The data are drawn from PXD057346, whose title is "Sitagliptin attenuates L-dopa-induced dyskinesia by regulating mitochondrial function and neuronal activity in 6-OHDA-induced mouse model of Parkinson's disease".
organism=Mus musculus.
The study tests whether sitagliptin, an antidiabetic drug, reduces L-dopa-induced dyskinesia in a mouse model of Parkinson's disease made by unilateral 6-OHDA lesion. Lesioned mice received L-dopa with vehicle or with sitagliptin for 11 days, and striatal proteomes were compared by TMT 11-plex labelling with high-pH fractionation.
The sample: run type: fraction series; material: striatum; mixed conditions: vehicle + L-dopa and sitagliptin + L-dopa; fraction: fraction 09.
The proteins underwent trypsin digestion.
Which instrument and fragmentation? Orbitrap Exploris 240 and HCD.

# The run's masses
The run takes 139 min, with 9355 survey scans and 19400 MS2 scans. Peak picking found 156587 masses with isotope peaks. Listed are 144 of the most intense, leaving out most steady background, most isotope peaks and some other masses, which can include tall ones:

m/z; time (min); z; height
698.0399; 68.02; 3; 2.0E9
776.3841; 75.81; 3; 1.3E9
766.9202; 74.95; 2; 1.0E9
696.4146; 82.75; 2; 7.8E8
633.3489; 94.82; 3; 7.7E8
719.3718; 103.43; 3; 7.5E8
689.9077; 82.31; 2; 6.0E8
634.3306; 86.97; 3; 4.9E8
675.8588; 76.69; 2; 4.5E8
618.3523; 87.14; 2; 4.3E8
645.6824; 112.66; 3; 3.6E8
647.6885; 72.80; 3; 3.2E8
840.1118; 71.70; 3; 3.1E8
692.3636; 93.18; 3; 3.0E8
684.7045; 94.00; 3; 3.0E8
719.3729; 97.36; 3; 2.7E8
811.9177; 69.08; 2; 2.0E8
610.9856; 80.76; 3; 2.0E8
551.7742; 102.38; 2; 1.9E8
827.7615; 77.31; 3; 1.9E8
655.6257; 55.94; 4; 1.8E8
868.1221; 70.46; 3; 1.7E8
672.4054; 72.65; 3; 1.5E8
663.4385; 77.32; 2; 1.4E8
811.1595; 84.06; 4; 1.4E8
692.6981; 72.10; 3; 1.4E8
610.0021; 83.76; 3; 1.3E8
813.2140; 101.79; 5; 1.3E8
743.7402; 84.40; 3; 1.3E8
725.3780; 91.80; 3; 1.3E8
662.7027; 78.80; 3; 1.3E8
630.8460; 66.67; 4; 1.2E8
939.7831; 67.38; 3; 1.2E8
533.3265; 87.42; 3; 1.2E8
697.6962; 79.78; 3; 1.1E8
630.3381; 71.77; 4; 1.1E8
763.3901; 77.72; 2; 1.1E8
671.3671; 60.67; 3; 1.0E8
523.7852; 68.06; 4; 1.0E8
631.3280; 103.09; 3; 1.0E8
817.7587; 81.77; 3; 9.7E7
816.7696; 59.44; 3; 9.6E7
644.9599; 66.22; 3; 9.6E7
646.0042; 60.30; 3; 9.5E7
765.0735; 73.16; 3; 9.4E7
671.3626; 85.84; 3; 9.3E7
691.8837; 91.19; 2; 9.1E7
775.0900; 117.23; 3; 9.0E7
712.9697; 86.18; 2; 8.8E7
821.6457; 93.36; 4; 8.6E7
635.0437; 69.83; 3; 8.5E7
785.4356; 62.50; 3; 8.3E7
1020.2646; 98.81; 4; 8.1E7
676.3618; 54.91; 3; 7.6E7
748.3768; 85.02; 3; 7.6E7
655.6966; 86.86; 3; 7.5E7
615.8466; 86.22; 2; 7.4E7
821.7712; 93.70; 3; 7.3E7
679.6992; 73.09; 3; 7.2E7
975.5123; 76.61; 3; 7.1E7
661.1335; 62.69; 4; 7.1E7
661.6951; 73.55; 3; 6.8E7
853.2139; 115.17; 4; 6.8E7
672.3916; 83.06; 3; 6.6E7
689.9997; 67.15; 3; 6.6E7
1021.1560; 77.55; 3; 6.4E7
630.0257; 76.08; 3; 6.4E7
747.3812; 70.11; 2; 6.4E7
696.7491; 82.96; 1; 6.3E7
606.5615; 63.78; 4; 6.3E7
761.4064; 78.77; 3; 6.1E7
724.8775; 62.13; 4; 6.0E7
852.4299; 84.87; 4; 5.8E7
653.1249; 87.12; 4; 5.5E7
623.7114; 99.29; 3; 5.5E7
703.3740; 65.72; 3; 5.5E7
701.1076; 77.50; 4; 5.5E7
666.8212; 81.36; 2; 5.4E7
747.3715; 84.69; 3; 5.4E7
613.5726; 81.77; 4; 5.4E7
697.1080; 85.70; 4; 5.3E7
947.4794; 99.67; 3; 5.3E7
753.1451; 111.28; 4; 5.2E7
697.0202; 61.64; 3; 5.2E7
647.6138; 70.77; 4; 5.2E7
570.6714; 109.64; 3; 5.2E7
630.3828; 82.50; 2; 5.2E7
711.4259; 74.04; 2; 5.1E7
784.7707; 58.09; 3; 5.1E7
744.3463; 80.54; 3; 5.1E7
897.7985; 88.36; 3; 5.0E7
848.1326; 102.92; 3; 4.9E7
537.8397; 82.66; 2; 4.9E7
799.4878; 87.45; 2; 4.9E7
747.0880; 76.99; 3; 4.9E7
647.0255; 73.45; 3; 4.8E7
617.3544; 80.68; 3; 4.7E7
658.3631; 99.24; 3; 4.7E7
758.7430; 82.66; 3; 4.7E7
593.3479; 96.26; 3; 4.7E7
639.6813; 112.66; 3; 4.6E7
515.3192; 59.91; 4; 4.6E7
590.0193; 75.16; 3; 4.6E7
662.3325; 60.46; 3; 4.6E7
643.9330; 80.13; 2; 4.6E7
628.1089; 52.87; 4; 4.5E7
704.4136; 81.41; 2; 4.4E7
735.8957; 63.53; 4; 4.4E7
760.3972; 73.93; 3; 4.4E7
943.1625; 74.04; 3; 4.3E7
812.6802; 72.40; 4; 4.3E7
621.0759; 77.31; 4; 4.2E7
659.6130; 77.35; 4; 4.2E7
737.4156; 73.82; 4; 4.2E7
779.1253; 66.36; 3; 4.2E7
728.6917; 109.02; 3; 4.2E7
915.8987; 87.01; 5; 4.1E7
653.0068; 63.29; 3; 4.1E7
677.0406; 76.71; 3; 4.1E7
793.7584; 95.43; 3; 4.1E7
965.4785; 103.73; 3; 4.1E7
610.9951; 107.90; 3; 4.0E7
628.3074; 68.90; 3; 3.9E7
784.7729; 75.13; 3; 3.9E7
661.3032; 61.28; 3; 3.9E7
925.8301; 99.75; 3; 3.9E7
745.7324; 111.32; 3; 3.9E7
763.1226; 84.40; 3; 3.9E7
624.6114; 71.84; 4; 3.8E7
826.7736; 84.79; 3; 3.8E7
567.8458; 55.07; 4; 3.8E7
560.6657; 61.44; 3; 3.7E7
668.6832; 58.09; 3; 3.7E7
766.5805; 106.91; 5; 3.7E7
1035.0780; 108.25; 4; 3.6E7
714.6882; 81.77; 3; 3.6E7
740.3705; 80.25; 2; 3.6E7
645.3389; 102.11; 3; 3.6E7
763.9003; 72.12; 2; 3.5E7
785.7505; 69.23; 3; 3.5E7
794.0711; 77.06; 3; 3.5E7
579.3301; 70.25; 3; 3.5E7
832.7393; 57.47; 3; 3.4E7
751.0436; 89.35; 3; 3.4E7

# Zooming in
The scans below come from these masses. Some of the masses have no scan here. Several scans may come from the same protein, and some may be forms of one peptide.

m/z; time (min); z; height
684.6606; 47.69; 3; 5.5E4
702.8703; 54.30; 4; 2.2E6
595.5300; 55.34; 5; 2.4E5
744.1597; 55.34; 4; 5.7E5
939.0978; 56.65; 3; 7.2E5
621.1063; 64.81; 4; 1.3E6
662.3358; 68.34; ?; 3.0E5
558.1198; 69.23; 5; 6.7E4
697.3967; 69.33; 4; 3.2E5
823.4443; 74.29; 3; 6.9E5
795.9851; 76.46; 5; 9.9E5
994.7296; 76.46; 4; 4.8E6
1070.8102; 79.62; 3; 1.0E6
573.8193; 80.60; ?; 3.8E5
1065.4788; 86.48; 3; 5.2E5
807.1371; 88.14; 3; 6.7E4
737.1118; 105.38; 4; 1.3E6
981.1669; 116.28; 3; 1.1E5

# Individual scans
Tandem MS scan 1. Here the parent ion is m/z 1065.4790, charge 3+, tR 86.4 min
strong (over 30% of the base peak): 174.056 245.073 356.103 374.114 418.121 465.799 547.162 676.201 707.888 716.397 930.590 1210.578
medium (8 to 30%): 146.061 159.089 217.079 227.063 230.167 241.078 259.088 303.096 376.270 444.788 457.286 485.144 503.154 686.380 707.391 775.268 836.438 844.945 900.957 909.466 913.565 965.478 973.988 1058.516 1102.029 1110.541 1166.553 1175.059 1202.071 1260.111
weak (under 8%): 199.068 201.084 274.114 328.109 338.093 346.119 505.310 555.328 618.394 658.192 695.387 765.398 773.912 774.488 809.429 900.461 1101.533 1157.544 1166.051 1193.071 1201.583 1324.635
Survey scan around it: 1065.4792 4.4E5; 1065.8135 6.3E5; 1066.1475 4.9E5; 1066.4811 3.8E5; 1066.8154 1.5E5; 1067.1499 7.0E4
Peak labels: 376.270 (y1+ +K[TMT6plex]), 505.310 (y2+ +E), 618.394 (y3+ +L), 774.488 (y4+ +R), 930.590 (y5+ +R), 465.799 (y5++), 716.397 (y10++), 773.912 (y11++ +D), 809.429 (y12++ +A), 844.945 (y13++ +A), 909.466 (y14++ +E), 973.988 (y15++ +E), 1110.541 (y17++ +SW), 1175.059 (y18++ +E), 1210.578 (y19++ +A), 1260.111 (y20++ +V), 1324.635 (y21++ +E), 174.056 (b1+ +[Acetyl]-M), 303.096 (b2+ +E), 418.121 (b3+ +D), 547.162 (b4+ +E), 676.201 (b5+ +E), 775.268 (b6+ +V), 913.565 (y5-NH3+), 457.286 (y5-NH3++), 707.391 (y10-H2O++), 707.888 (y10-NH3++), 765.398 (y11-NH3++), 836.438 (y13-NH3++), 900.461 (y14-H2O++), 900.957 (y14-NH3++), 965.478 (y15-NH3++), 1058.516 (y16-NH3++), 1101.533 (y17-H2O++), 1102.029 (y17-NH3++), 1166.051 (y18-H2O++), 1166.553 (y18-NH3++), 1201.583 (y19-H2O++), 1202.071 (y19-NH3++), 658.192 (b5-H2O+), 146.061 (a1+), 199.068 (int(ES-H2O)), 201.084 (int(AE)), 217.079 (int(ES)), 227.063 (int(ED-H2O)), 241.078 (int(EE-H2O)), 245.073 (int(ED)), 259.088 (int(EE)), 274.114 (int(SW)), 356.103 (int(EDE-H2O)), 374.114 (int(EDE)), 503.154 (int(EDEE)), 555.328 (int(RRLE)), 159.089 (immonium W), 230.167 (cleaved tag)
Peptide call: [Acetyl]-MEDEEVAESWEEAADSGEIDRRLEK[TMT6plex]
Match confidence: 0.99
Also possible: none

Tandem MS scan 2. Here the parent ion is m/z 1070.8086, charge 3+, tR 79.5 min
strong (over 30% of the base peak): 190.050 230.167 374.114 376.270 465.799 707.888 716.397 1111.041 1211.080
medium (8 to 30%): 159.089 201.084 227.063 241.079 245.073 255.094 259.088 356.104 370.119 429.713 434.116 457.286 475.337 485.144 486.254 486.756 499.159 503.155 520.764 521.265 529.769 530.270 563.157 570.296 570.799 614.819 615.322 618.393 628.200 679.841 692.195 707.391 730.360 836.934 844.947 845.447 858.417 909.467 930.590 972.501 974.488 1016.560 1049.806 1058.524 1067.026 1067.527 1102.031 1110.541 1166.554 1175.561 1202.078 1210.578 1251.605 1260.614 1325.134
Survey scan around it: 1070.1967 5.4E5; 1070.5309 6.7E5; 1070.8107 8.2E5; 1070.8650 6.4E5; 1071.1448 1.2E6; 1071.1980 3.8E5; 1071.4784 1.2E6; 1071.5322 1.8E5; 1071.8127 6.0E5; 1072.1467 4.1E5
Relative to scan 1, the neutral mass is about 15.99 Da heavier. Shared peaks include that scan's y3+, y5+, y5++, y10++, y13++, y14++, y17++ and y19++. Shifted by that mass: scan 1's b1+ to 190.050, b3+ to 434.116, b4+ to 563.157, b5+ to 692.195.
Peak labels: 376.270 (y1+ +K[TMT6plex]), 618.393 (y3+ +LE), 930.590 (y5+ +RR), 465.799 (y5++), 716.397 (y10++), 844.947 (y13++ +AAD), 909.467 (y14++ +E), 1067.026 (y16++ +WE), 1110.541 (y17++ +S), 1210.578 (y19++ +AE), 190.050 (b1+ +[Acetyl]-M[Oxidation]), 434.116 (b3+ +ED), 563.157 (b4+ +E), 692.195 (b5+ +E), 457.286 (y5-NH3++), 707.391 (y10-H2O++), 707.888 (y10-NH3++), 1102.031 (y17-NH3++), 1166.554 (y18-NH3++), 1251.605 (y20-NH3++), 255.094 (b2-CH4SO+), 370.119 (b3-CH4SO+), 499.159 (b4-CH4SO+), 628.200 (b5-CH4SO+), 201.084 (int(AE)), 227.063 (int(ED-H2O)), 241.079 (int(EE-H2O)), 245.073 (int(ED)), 259.088 (int(EE)), 356.104 (int(EDE-H2O)), 374.114 (int(EDE)), 503.155 (int(EDEE)), 159.089 (immonium W), 230.167 (cleaved tag), 845.447 (y13++ isotope), 1067.527 (y16++ isotope), 1211.080 (y19++ isotope)
Peptide call: [Acetyl]-M[Oxidation]EDEEVAESWEEAADSGEIDRRLEK[TMT6plex]
Match confidence: 0.99
Also possible: none
Further peaks fit a co-eluting peptide: [TMT6plex]-AYHEQLSVAEITNAC[Carbamidomethyl]FEPANQMVK[TMT6plex] (3+), giving 475.337 (y2+), 730.360 (b4+), 858.417 (b5+), 1016.560 (y7+), 1058.524 (b7+)

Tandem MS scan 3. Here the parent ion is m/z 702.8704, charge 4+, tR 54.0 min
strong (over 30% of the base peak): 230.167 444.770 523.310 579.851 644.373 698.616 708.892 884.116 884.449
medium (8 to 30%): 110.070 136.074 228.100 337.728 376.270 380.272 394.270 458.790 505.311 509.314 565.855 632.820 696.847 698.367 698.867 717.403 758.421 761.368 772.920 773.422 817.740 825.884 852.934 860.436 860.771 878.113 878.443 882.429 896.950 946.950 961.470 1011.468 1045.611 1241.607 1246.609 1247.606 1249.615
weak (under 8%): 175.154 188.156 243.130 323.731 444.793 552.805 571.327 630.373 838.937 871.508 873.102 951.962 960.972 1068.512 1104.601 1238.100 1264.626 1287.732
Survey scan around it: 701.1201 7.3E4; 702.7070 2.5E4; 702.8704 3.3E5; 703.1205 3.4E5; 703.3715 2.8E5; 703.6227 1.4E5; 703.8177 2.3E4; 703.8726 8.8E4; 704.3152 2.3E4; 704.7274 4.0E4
Peak labels: 376.270 (y1+ +K[TMT6plex]), 505.311 (y2+ +E), 444.770 (y5++ +INR), 1104.601 (y7+ +SE), 552.805 (y7++), 1264.626 (y8+ +C[Carbamidomethyl]), 632.820 (y8++), 696.847 (y9++ +Q), 761.368 (y10++ +E), 825.884 (y11++ +E), 882.429 (y12++ +L), 946.950 (y13++ +E), 1011.468 (y14++ +E), 337.728 (b2++ +[TMT6plex]-SK[TMT6plex]), 394.270 (b3++ +I), 458.790 (b4++ +E), 1045.611 (b5+ +E), 523.310 (b5++), 579.851 (b6++ +L), 1287.732 (b7+ +E), 644.373 (b7++), 708.892 (b8++ +E), 772.920 (b9++ +Q), 852.934 (b10++ +C[Carbamidomethyl]), 960.972 (b12++ +SE), 758.421 (y4-NH3+), 871.508 (y5-NH3+), 1247.606 (y8-NH3+), 951.962 (b12-H2O++), 698.367 (prec-H2O++++), 698.616 (prec-NH3++++), 243.130 (int(IE)), 230.167 (cleaved tag), 698.867 (prec-NH3++++ isotope), 773.422 (b9++ isotope), 961.470 (b12++ isotope)
Peptide call: [TMT6plex]-SK[TMT6plex]IEELEEQC[Carbamidomethyl]SEINREK[TMT6plex]
Match confidence: 0.99
Also possible: none

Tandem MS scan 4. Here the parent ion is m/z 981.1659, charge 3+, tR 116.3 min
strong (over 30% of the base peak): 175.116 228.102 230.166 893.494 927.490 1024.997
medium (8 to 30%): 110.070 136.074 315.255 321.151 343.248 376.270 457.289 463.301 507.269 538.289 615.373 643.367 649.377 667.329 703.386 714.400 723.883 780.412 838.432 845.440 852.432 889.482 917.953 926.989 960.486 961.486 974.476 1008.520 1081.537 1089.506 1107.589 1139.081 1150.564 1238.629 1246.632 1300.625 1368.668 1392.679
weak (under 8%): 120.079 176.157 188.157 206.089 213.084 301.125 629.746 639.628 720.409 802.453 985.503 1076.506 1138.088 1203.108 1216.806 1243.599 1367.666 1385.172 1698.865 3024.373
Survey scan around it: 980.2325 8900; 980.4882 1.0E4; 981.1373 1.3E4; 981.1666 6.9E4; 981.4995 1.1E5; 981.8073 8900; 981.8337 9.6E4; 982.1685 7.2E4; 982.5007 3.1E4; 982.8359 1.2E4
Peak labels: 175.116 (y1+ +R), 538.289 (y4+ +TVY), 667.329 (y5+ +E), 780.412 (y6+ +I), 893.494 (y7+ +I), 1008.520 (y8+ +D), 1107.589 (y9+ +V), 1238.629 (y10+ +M), 1367.666 (y11+ +E), 926.989 (y13++ +K[TMT6plex]Q), 343.248 (b1+ +[TMT6plex]-I), 457.289 (b2+ +N), 643.367 (b3+ +W), 714.400 (b4+ +A), 845.440 (b5+ +M), 974.476 (b6+ +E), 1089.506 (b7+ +D), 723.883 (b8++ +K[TMT6plex]), 852.432 (b10++ +QE), 917.953 (b11++ +M), 1024.997 (b13++ +VD), 1081.537 (b14++ +I), 1138.088 (b15++ +I), 321.151 (y2-NH3+), 315.255 (a1+), 615.373 (a3+), 301.125 (int(NW)), 136.074 (immonium Y), 230.166 (cleaved tag), 927.490 (y13++ isotope), 1368.668 (y11+ isotope)
Peptide call: [TMT6plex]-INWAMEDK[TMT6plex]QEMVDIIETVYR
Match confidence: 0.99
Also possible: none

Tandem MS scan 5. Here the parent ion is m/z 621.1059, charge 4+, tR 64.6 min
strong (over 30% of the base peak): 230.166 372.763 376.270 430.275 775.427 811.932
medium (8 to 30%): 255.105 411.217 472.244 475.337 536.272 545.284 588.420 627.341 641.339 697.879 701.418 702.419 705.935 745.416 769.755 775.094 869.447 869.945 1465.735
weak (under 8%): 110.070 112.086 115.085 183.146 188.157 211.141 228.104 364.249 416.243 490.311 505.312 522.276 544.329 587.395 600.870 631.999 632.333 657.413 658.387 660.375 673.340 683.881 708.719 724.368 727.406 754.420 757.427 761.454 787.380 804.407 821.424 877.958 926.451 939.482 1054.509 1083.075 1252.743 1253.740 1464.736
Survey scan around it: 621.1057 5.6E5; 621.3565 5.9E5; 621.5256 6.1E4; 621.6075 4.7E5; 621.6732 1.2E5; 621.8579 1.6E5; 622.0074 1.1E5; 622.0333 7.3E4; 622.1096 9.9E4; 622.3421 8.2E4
Peak labels: 376.270 (y1+ +K[TMT6plex]), 475.337 (y2+ +V), 588.420 (y3+ +I), 372.763 (y4++ +R), 430.275 (y5++ +D), 544.329 (y7++ +LD), 600.870 (y8++ +L), 657.413 (y9++ +L), 705.935 (y10++ +P), 416.243 (b1+ +[TMT6plex]-W), 545.284 (b2+ +E), 673.340 (b3+ +Q), 787.380 (b4+ +N), 472.244 (b5++ +R), 536.272 (b6++ +Q), 641.339 (b8++ +PL), 697.879 (b9++ +L), 754.420 (b10++ +L), 811.932 (b11++ +D), 869.447 (b12++ +D), 631.999 (b13+++ +R), 364.249 (y4-NH3++), 761.454 (y11-NH3++), 926.451 (b5-NH3+), 1054.509 (b6-NH3+), 632.333 (b8-H2O++), 745.416 (b10-H2O++), 183.146 (int(PL-CO)), 211.141 (int(PL)), 112.086 (immonium R-NH3), 230.166 (cleaved tag), 869.945 (b12++ isotope)
Peptide call: [TMT6plex]-WEQNRQPLLLDDRIVK[TMT6plex]
Match confidence: 0.99
Also possible: none

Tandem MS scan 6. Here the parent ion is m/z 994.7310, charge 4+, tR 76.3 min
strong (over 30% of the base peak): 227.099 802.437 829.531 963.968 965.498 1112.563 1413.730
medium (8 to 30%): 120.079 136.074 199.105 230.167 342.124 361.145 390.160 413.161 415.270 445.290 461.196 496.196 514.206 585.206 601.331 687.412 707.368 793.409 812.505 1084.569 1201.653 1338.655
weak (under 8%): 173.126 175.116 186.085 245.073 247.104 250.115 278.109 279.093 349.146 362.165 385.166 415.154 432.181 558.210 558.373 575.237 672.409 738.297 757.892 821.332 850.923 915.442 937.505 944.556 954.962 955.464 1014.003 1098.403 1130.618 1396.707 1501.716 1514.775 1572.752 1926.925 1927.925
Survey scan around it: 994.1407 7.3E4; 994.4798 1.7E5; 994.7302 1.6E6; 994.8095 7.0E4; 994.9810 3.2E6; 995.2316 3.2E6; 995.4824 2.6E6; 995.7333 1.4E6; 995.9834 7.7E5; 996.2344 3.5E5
Peak labels: 175.116 (y1+ +R), 829.531 (y5+), 415.270 (y5++), 944.556 (y6+ +D), 1130.618 (y8+ +GE), 1201.653 (y9+ +A), 601.331 (y9++), 1413.730 (y11+ +PD), 707.368 (y11++), 1514.775 (y12+ +T), 757.892 (y12++), 793.409 (y13++ +A), 850.923 (y14++ +D), 915.442 (y15++ +E), 1926.925 (y16+ +P), 963.968 (y16++), 445.290 (b2+ +SK[TMT6plex]), 558.373 (b3+ +I), 687.412 (b4+ +E), 802.437 (b5+ +D), 965.498 (b6+ +Y), 1112.563 (b7+ +F), 1338.655 (b9+ +PE), 1501.716 (b10+ +Y), 1572.752 (b11+ +A), 812.505 (y5-NH3+), 1396.707 (y11-NH3+), 954.962 (y16-H2O++), 937.505 (a6+), 1084.569 (a7+), 186.085 (int(AN)), 199.105 (int(TP)), 227.099 (int(PE)), 245.073 (int(ED)), 250.115 (int(NY-CO)), 278.109 (int(NY)), 279.093 (int(DY)), 342.124 (int(PED)), 349.146 (int(YAN)), 385.166 (int(DATP)), 390.160 (int(PEY)), 413.161 (int(PEDA)), 461.196 (int(PEYA)), 514.206 (int(PEDAT)), 575.237 (int(PEYAN)), 585.206 (int(PDAGED)), 738.297 (int(PEYANY)), 120.079 (immonium F), 136.074 (immonium Y), 230.167 (cleaved tag), 955.464 (y16-H2O++ isotope), 1927.925 (y16+ isotope)
Peptide call: SK[TMT6plex]IEDYFPEYANYTVPEDATPDAGEDPK[TMT6plex]VTR
Match confidence: 0.99
Also possible: none

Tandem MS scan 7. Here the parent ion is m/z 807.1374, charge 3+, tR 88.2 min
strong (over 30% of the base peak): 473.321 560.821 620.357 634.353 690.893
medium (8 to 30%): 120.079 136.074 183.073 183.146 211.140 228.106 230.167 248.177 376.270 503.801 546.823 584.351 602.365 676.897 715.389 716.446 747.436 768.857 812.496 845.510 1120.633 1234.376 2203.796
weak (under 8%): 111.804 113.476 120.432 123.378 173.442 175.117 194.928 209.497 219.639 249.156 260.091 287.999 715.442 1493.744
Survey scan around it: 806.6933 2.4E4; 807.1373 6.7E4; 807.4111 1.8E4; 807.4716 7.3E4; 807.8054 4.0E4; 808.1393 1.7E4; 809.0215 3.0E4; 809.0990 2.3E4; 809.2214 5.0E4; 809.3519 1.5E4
Peak labels: 376.270 (y1+ +K[TMT6plex]), 473.321 (y2+ +P), 602.365 (y3+ +E), 715.442 (y4+ +L), 812.496 (y5+ +P), 503.801 (b6++), 1120.633 (b7+ +N), 560.821 (b7++), 634.353 (b8++ +F), 690.893 (b9++ +L), 747.436 (b10++ +I), 584.351 (y3-H2O+), 183.146 (int(PL-CO)), 211.140 (int(PL)), 120.079 (immonium F), 230.167 (cleaved tag)
Peptide call: [TMT6plex]-GK[TMT6plex]FSAGNFLINPLEPK[TMT6plex]
Match confidence: 0.99
Also possible: none

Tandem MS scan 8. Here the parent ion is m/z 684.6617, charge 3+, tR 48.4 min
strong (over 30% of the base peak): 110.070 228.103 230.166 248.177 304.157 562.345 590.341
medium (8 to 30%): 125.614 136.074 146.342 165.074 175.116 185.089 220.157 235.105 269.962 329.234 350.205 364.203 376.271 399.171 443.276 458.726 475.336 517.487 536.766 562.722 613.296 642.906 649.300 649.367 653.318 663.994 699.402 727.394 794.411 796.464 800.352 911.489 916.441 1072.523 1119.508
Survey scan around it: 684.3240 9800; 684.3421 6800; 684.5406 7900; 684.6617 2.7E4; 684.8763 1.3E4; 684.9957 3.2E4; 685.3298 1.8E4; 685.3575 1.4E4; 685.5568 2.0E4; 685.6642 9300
Peak labels: 175.116 (y1+ +R), 304.157 (y2+ +E), 916.441 (y8+), 458.726 (y8++), 329.234 (b1+ +[TMT6plex]-V), 443.276 (b2+ +N), 590.341 (b3+ +F), 727.394 (b4+ +H), 364.203 (b4++), 800.352 (y7-NH3+), 1072.523 (b7-CH4SO+), 562.345 (a3+), 699.402 (a4+), 399.171 (int(NFH)), 110.070 (immonium H), 230.166 (cleaved tag)
Peptide call: [TMT6plex]-VNFHM[Oxidation]FDVGGQRDER
Match confidence: 0.99
Also possible: none

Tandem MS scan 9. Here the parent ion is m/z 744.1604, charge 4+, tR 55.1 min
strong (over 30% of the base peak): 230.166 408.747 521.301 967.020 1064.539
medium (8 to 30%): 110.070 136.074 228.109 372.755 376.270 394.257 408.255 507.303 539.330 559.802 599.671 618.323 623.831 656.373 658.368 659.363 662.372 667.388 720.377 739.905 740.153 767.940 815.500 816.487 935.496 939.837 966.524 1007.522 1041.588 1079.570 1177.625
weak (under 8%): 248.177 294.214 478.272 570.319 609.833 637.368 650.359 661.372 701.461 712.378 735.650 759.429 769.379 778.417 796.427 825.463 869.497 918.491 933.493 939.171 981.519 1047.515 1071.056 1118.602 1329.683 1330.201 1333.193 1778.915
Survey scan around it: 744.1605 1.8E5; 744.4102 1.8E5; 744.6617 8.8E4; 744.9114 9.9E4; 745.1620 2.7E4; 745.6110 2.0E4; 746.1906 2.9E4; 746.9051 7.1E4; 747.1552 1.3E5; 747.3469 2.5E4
Peak labels: 376.270 (y1+ +K[TMT6plex]), 539.330 (y2+ +Y), 667.388 (y3+ +Q), 796.427 (y4+ +E), 1007.522 (y6+ +PN), 1064.539 (y7+ +G), 1177.625 (y8+ +L), 767.940 (y9++ +K[TMT6plex]), 825.463 (y10++ +N[Deamidated]), 918.491 (y11++ +W), 967.020 (y12++ +P), 294.214 (b1++ +[TMT6plex]-K[TMT6plex]), 701.461 (b2+ +N), 815.500 (b3+ +N), 408.255 (b3++), 1041.588 (b5+ +PE), 521.301 (b5++), 720.377 (b8++ +PWN[Deamidated]), 599.671 (b9+++ +K[TMT6plex]), 637.368 (b10+++ +L), 656.373 (b11+++ +G), 650.359 (y3-NH3+), 778.417 (y4-H2O+), 1047.515 (y7-NH3+), 759.429 (y9-NH3++), 1071.056 (y14-H2O++), 739.905 (prec-NH3++++), 659.363 (int(WN[Deamidated]K[TMT6plex])), 869.497 (int(PWN[Deamidated]K[TMT6plex]L)), 136.074 (immonium Y), 230.166 (cleaved tag), 740.153 (prec-NH3++++ isotope)
Peptide call: [TMT6plex]-K[TMT6plex]NNPEPWN[Deamidated]K[TMT6plex]LGPNEQYK[TMT6plex]
Match confidence: 0.98
Also possible: none

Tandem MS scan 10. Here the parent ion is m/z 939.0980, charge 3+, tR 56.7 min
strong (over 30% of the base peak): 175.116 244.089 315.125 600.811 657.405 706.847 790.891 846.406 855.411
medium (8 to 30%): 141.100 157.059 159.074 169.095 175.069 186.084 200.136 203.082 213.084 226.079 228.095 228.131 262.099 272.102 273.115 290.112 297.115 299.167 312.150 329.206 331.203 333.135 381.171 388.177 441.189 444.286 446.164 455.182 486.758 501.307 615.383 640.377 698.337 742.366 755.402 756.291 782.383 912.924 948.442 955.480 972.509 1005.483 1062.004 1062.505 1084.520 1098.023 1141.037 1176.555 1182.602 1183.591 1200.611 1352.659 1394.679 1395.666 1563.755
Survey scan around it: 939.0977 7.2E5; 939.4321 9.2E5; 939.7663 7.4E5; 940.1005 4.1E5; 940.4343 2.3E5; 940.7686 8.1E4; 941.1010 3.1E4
Peak labels: 175.116 (y1+ +R), 331.203 (y3+ +GV), 444.286 (y4+ +L), 657.405 (y6+ +GR), 329.206 (y6++), 972.509 (y9+ +AED), 486.758 (y9++), 1200.611 (y11+ +VE), 600.811 (y11++), 706.847 (y13++ +PD), 742.366 (y14++ +A), 790.891 (y15++ +P), 855.411 (y16++ +E), 912.924 (y17++ +D), 948.442 (y18++ +A), 1062.004 (y20++ +NL), 1141.037 (y22++ +SA), 1176.555 (y23++ +A), 175.069 (b2+ +SS), 262.099 (b3+ +S), 333.135 (b4+ +A), 640.377 (y6-NH3+), 755.402 (y7-NH3+), 955.480 (y9-NH3+), 1084.520 (y10-NH3+), 1182.602 (y11-H2O+), 1183.591 (y11-NH3+), 1394.679 (y13-H2O+), 1395.666 (y13-NH3+), 698.337 (y13-NH3++), 1563.755 (y15-NH3+), 782.383 (y15-NH3++), 846.406 (y16-H2O++), 157.059 (b2-H2O+), 244.089 (b3-H2O+), 315.125 (b4-H2O+), 446.164 (b5-H2O+), 141.100 (int(PA-CO)), 159.074 (int(SA)), 169.095 (int(PA)), 186.084 (int(AN)), 200.136 (int(NL-CO)), 203.082 (int(AM)), 213.084 (int(PD)), 228.131 (int(NL)), 272.102 (int(SAM-H2O)), 273.115 (int(SAN)), 290.112 (int(SAM)), 299.167 (int(ANL)), 312.150 (int(PDV)), 381.171 (int(PAPD)), 441.189 (int(PDVE)), 1062.505 (y20++ isotope)
Peptide call: SSSAMASANLADEPAPDVEAEDGRLGVR
Match confidence: 0.99
Also possible: none

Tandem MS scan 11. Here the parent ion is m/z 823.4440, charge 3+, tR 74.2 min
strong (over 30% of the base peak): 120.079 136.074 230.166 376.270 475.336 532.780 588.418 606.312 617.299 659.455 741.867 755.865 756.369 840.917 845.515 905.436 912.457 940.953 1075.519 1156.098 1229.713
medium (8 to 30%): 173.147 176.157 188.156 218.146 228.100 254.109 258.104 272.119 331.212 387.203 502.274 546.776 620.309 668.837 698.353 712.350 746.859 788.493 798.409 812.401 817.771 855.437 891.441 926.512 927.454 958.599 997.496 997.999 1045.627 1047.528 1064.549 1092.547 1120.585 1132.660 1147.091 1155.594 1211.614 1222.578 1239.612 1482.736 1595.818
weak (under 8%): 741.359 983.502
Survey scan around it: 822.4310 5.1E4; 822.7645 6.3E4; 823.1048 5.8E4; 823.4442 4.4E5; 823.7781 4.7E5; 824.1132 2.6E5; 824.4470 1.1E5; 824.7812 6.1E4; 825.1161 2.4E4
Peak labels: 376.270 (y1+ +K[TMT6plex]), 475.336 (y2+ +V), 588.418 (y3+ +I), 659.455 (y4+ +A), 788.493 (y5+ +E), 845.515 (y6+ +G), 958.599 (y7+ +L), 1045.627 (y8+ +S), 1132.660 (y9+ +S), 1229.713 (y10+ +P), 926.512 (y15++), 331.212 (b1+ +[TMT6plex]-T), 502.274 (b3+ +GN), 617.299 (b4+ +D), 387.203 (b5++ +R), 1092.547 (b8+ +VGY), 546.776 (b8++), 1239.612 (b9+ +F), 620.309 (b9++), 668.837 (b10++ +P), 712.350 (b11++ +S), 755.865 (b12++ +S), 812.401 (b13++ +L), 840.917 (b14++ +G), 905.436 (b15++ +E), 940.953 (b16++ +A), 997.496 (b17++ +I), 756.369 (b5-NH3+), 855.437 (b6-NH3+), 912.457 (b7-NH3+), 1075.519 (b8-NH3+), 1222.578 (b9-NH3+), 746.859 (b12-H2O++), 1064.549 (a8+), 1211.614 (a9+), 817.771 (prec-NH3+++), 254.109 (int(PSS-H2O)), 258.104 (int(GEA)), 272.119 (int(PSS)), 120.079 (immonium F), 136.074 (immonium Y), 230.166 (cleaved tag), 997.999 (b17++ isotope)
Peptide call: [TMT6plex]-TGNDRVGYFPSSLGEAIVK[TMT6plex]
Match confidence: 0.99
Also possible: none

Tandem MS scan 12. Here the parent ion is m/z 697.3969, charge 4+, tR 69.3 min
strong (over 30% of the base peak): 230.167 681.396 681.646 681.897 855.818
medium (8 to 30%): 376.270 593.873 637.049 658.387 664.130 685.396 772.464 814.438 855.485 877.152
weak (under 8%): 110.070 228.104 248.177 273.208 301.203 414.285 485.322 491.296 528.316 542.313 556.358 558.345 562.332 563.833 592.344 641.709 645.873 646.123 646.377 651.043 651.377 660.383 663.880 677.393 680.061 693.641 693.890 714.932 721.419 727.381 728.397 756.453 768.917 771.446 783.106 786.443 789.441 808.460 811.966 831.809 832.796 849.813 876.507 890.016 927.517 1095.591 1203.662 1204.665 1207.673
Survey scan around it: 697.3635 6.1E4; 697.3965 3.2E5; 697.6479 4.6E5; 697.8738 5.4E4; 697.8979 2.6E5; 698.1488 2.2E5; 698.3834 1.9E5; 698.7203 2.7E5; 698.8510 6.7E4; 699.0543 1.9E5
Peak labels: 376.270 (y1+ +K[TMT6plex]), 491.296 (y2+ +D), 562.332 (y3+ +A), 772.464 (y5+ +PL), 593.873 (y7++ +GK[TMT6plex]), 714.932 (y9++ +LE), 658.387 (y13+++), 301.203 (b1+ +[TMT6plex]-A), 414.285 (b2+ +L), 485.322 (b3+ +A), 556.358 (b4+ +A), 685.396 (b5+ +E), 814.438 (b6+ +E), 927.517 (b7+ +I), 542.313 (b8++ +R), 273.208 (a1+), 786.443 (a6+), 681.396 (prec-CH4SO++++), 230.167 (cleaved tag), 681.646 (prec-CH4SO++++ isotope), 681.897 (prec-CH4SO++++ 2nd isotope)
Peptide call: [TMT6plex]-ALAAEEIRQM[Oxidation]LEGK[TMT6plex]PLADK[TMT6plex]
Match confidence: 0.99
Also possible: none

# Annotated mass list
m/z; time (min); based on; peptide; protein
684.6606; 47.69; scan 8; [TMT6plex]-VNFHM[Oxidation]FDVGGQRDER; Gnal (or a close relative)
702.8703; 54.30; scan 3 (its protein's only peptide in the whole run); [TMT6plex]-SK[TMT6plex]IEELEEQC[Carbamidomethyl]SEINREK[TMT6plex]; Homer2 (rests on one peptide)
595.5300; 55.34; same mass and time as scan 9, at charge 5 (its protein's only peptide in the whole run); [TMT6plex]-K[TMT6plex]NNPEPWN[Deamidated]K[TMT6plex]LGPNEQYK[TMT6plex]; Ndufa4 (rests on one peptide)
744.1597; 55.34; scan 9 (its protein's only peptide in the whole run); [TMT6plex]-K[TMT6plex]NNPEPWN[Deamidated]K[TMT6plex]LGPNEQYK[TMT6plex]; Ndufa4 (rests on one peptide)
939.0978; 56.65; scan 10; SSSAMASANLADEPAPDVEAEDGRLGVR; Caskin1
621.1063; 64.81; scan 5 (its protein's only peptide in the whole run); [TMT6plex]-WEQNRQPLLLDDRIVK[TMT6plex]; Neo1 (rests on one peptide)
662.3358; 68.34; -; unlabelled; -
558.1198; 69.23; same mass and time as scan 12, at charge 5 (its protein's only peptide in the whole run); [TMT6plex]-ALAAEEIRQM[Oxidation]LEGK[TMT6plex]PLADK[TMT6plex]; Wrnip1 (rests on one peptide)
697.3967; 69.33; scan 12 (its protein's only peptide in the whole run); [TMT6plex]-ALAAEEIRQM[Oxidation]LEGK[TMT6plex]PLADK[TMT6plex]; Wrnip1 (rests on one peptide)
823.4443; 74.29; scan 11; [TMT6plex]-TGNDRVGYFPSSLGEAIVK[TMT6plex]; Caskin1
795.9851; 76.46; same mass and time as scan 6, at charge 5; SK[TMT6plex]IEDYFPEYANYTVPEDATPDAGEDPK[TMT6plex]VTR; Gnal
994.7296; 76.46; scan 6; SK[TMT6plex]IEDYFPEYANYTVPEDATPDAGEDPK[TMT6plex]VTR; Gnal
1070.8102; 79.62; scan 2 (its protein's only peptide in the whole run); [Acetyl]-M[Oxidation]EDEEVAESWEEAADSGEIDRRLEK[TMT6plex]; Szrd1 (rests on one peptide)
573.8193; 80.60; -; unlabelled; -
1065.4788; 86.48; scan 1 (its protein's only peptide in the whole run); [Acetyl]-MEDEEVAESWEEAADSGEIDRRLEK[TMT6plex]; Szrd1 (rests on one peptide)
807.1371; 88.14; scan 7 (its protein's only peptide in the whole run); [TMT6plex]-GK[TMT6plex]FSAGNFLINPLEPK[TMT6plex]; Srpk1 (rests on one peptide)
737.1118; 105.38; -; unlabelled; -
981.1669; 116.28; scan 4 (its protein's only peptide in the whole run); [TMT6plex]-INWAMEDK[TMT6plex]QEMVDIIETVYR; Txnl4a (rests on one peptide)

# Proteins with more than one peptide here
- Scans 6 and 8: 2 peptides of Guanine nucleotide-binding protein G(olf) subunit alpha (Gnal, Q8CGK7). These scans cover residues 204-218 and 293-323 of its 381 residues. 1 of the peptides could also come from a close relative.
- Scans 10 and 11: 2 peptides of Caskin-1 (Caskin1, Q6P9K8). These scans cover residues 329-347 and 955-982 of its 1431 residues.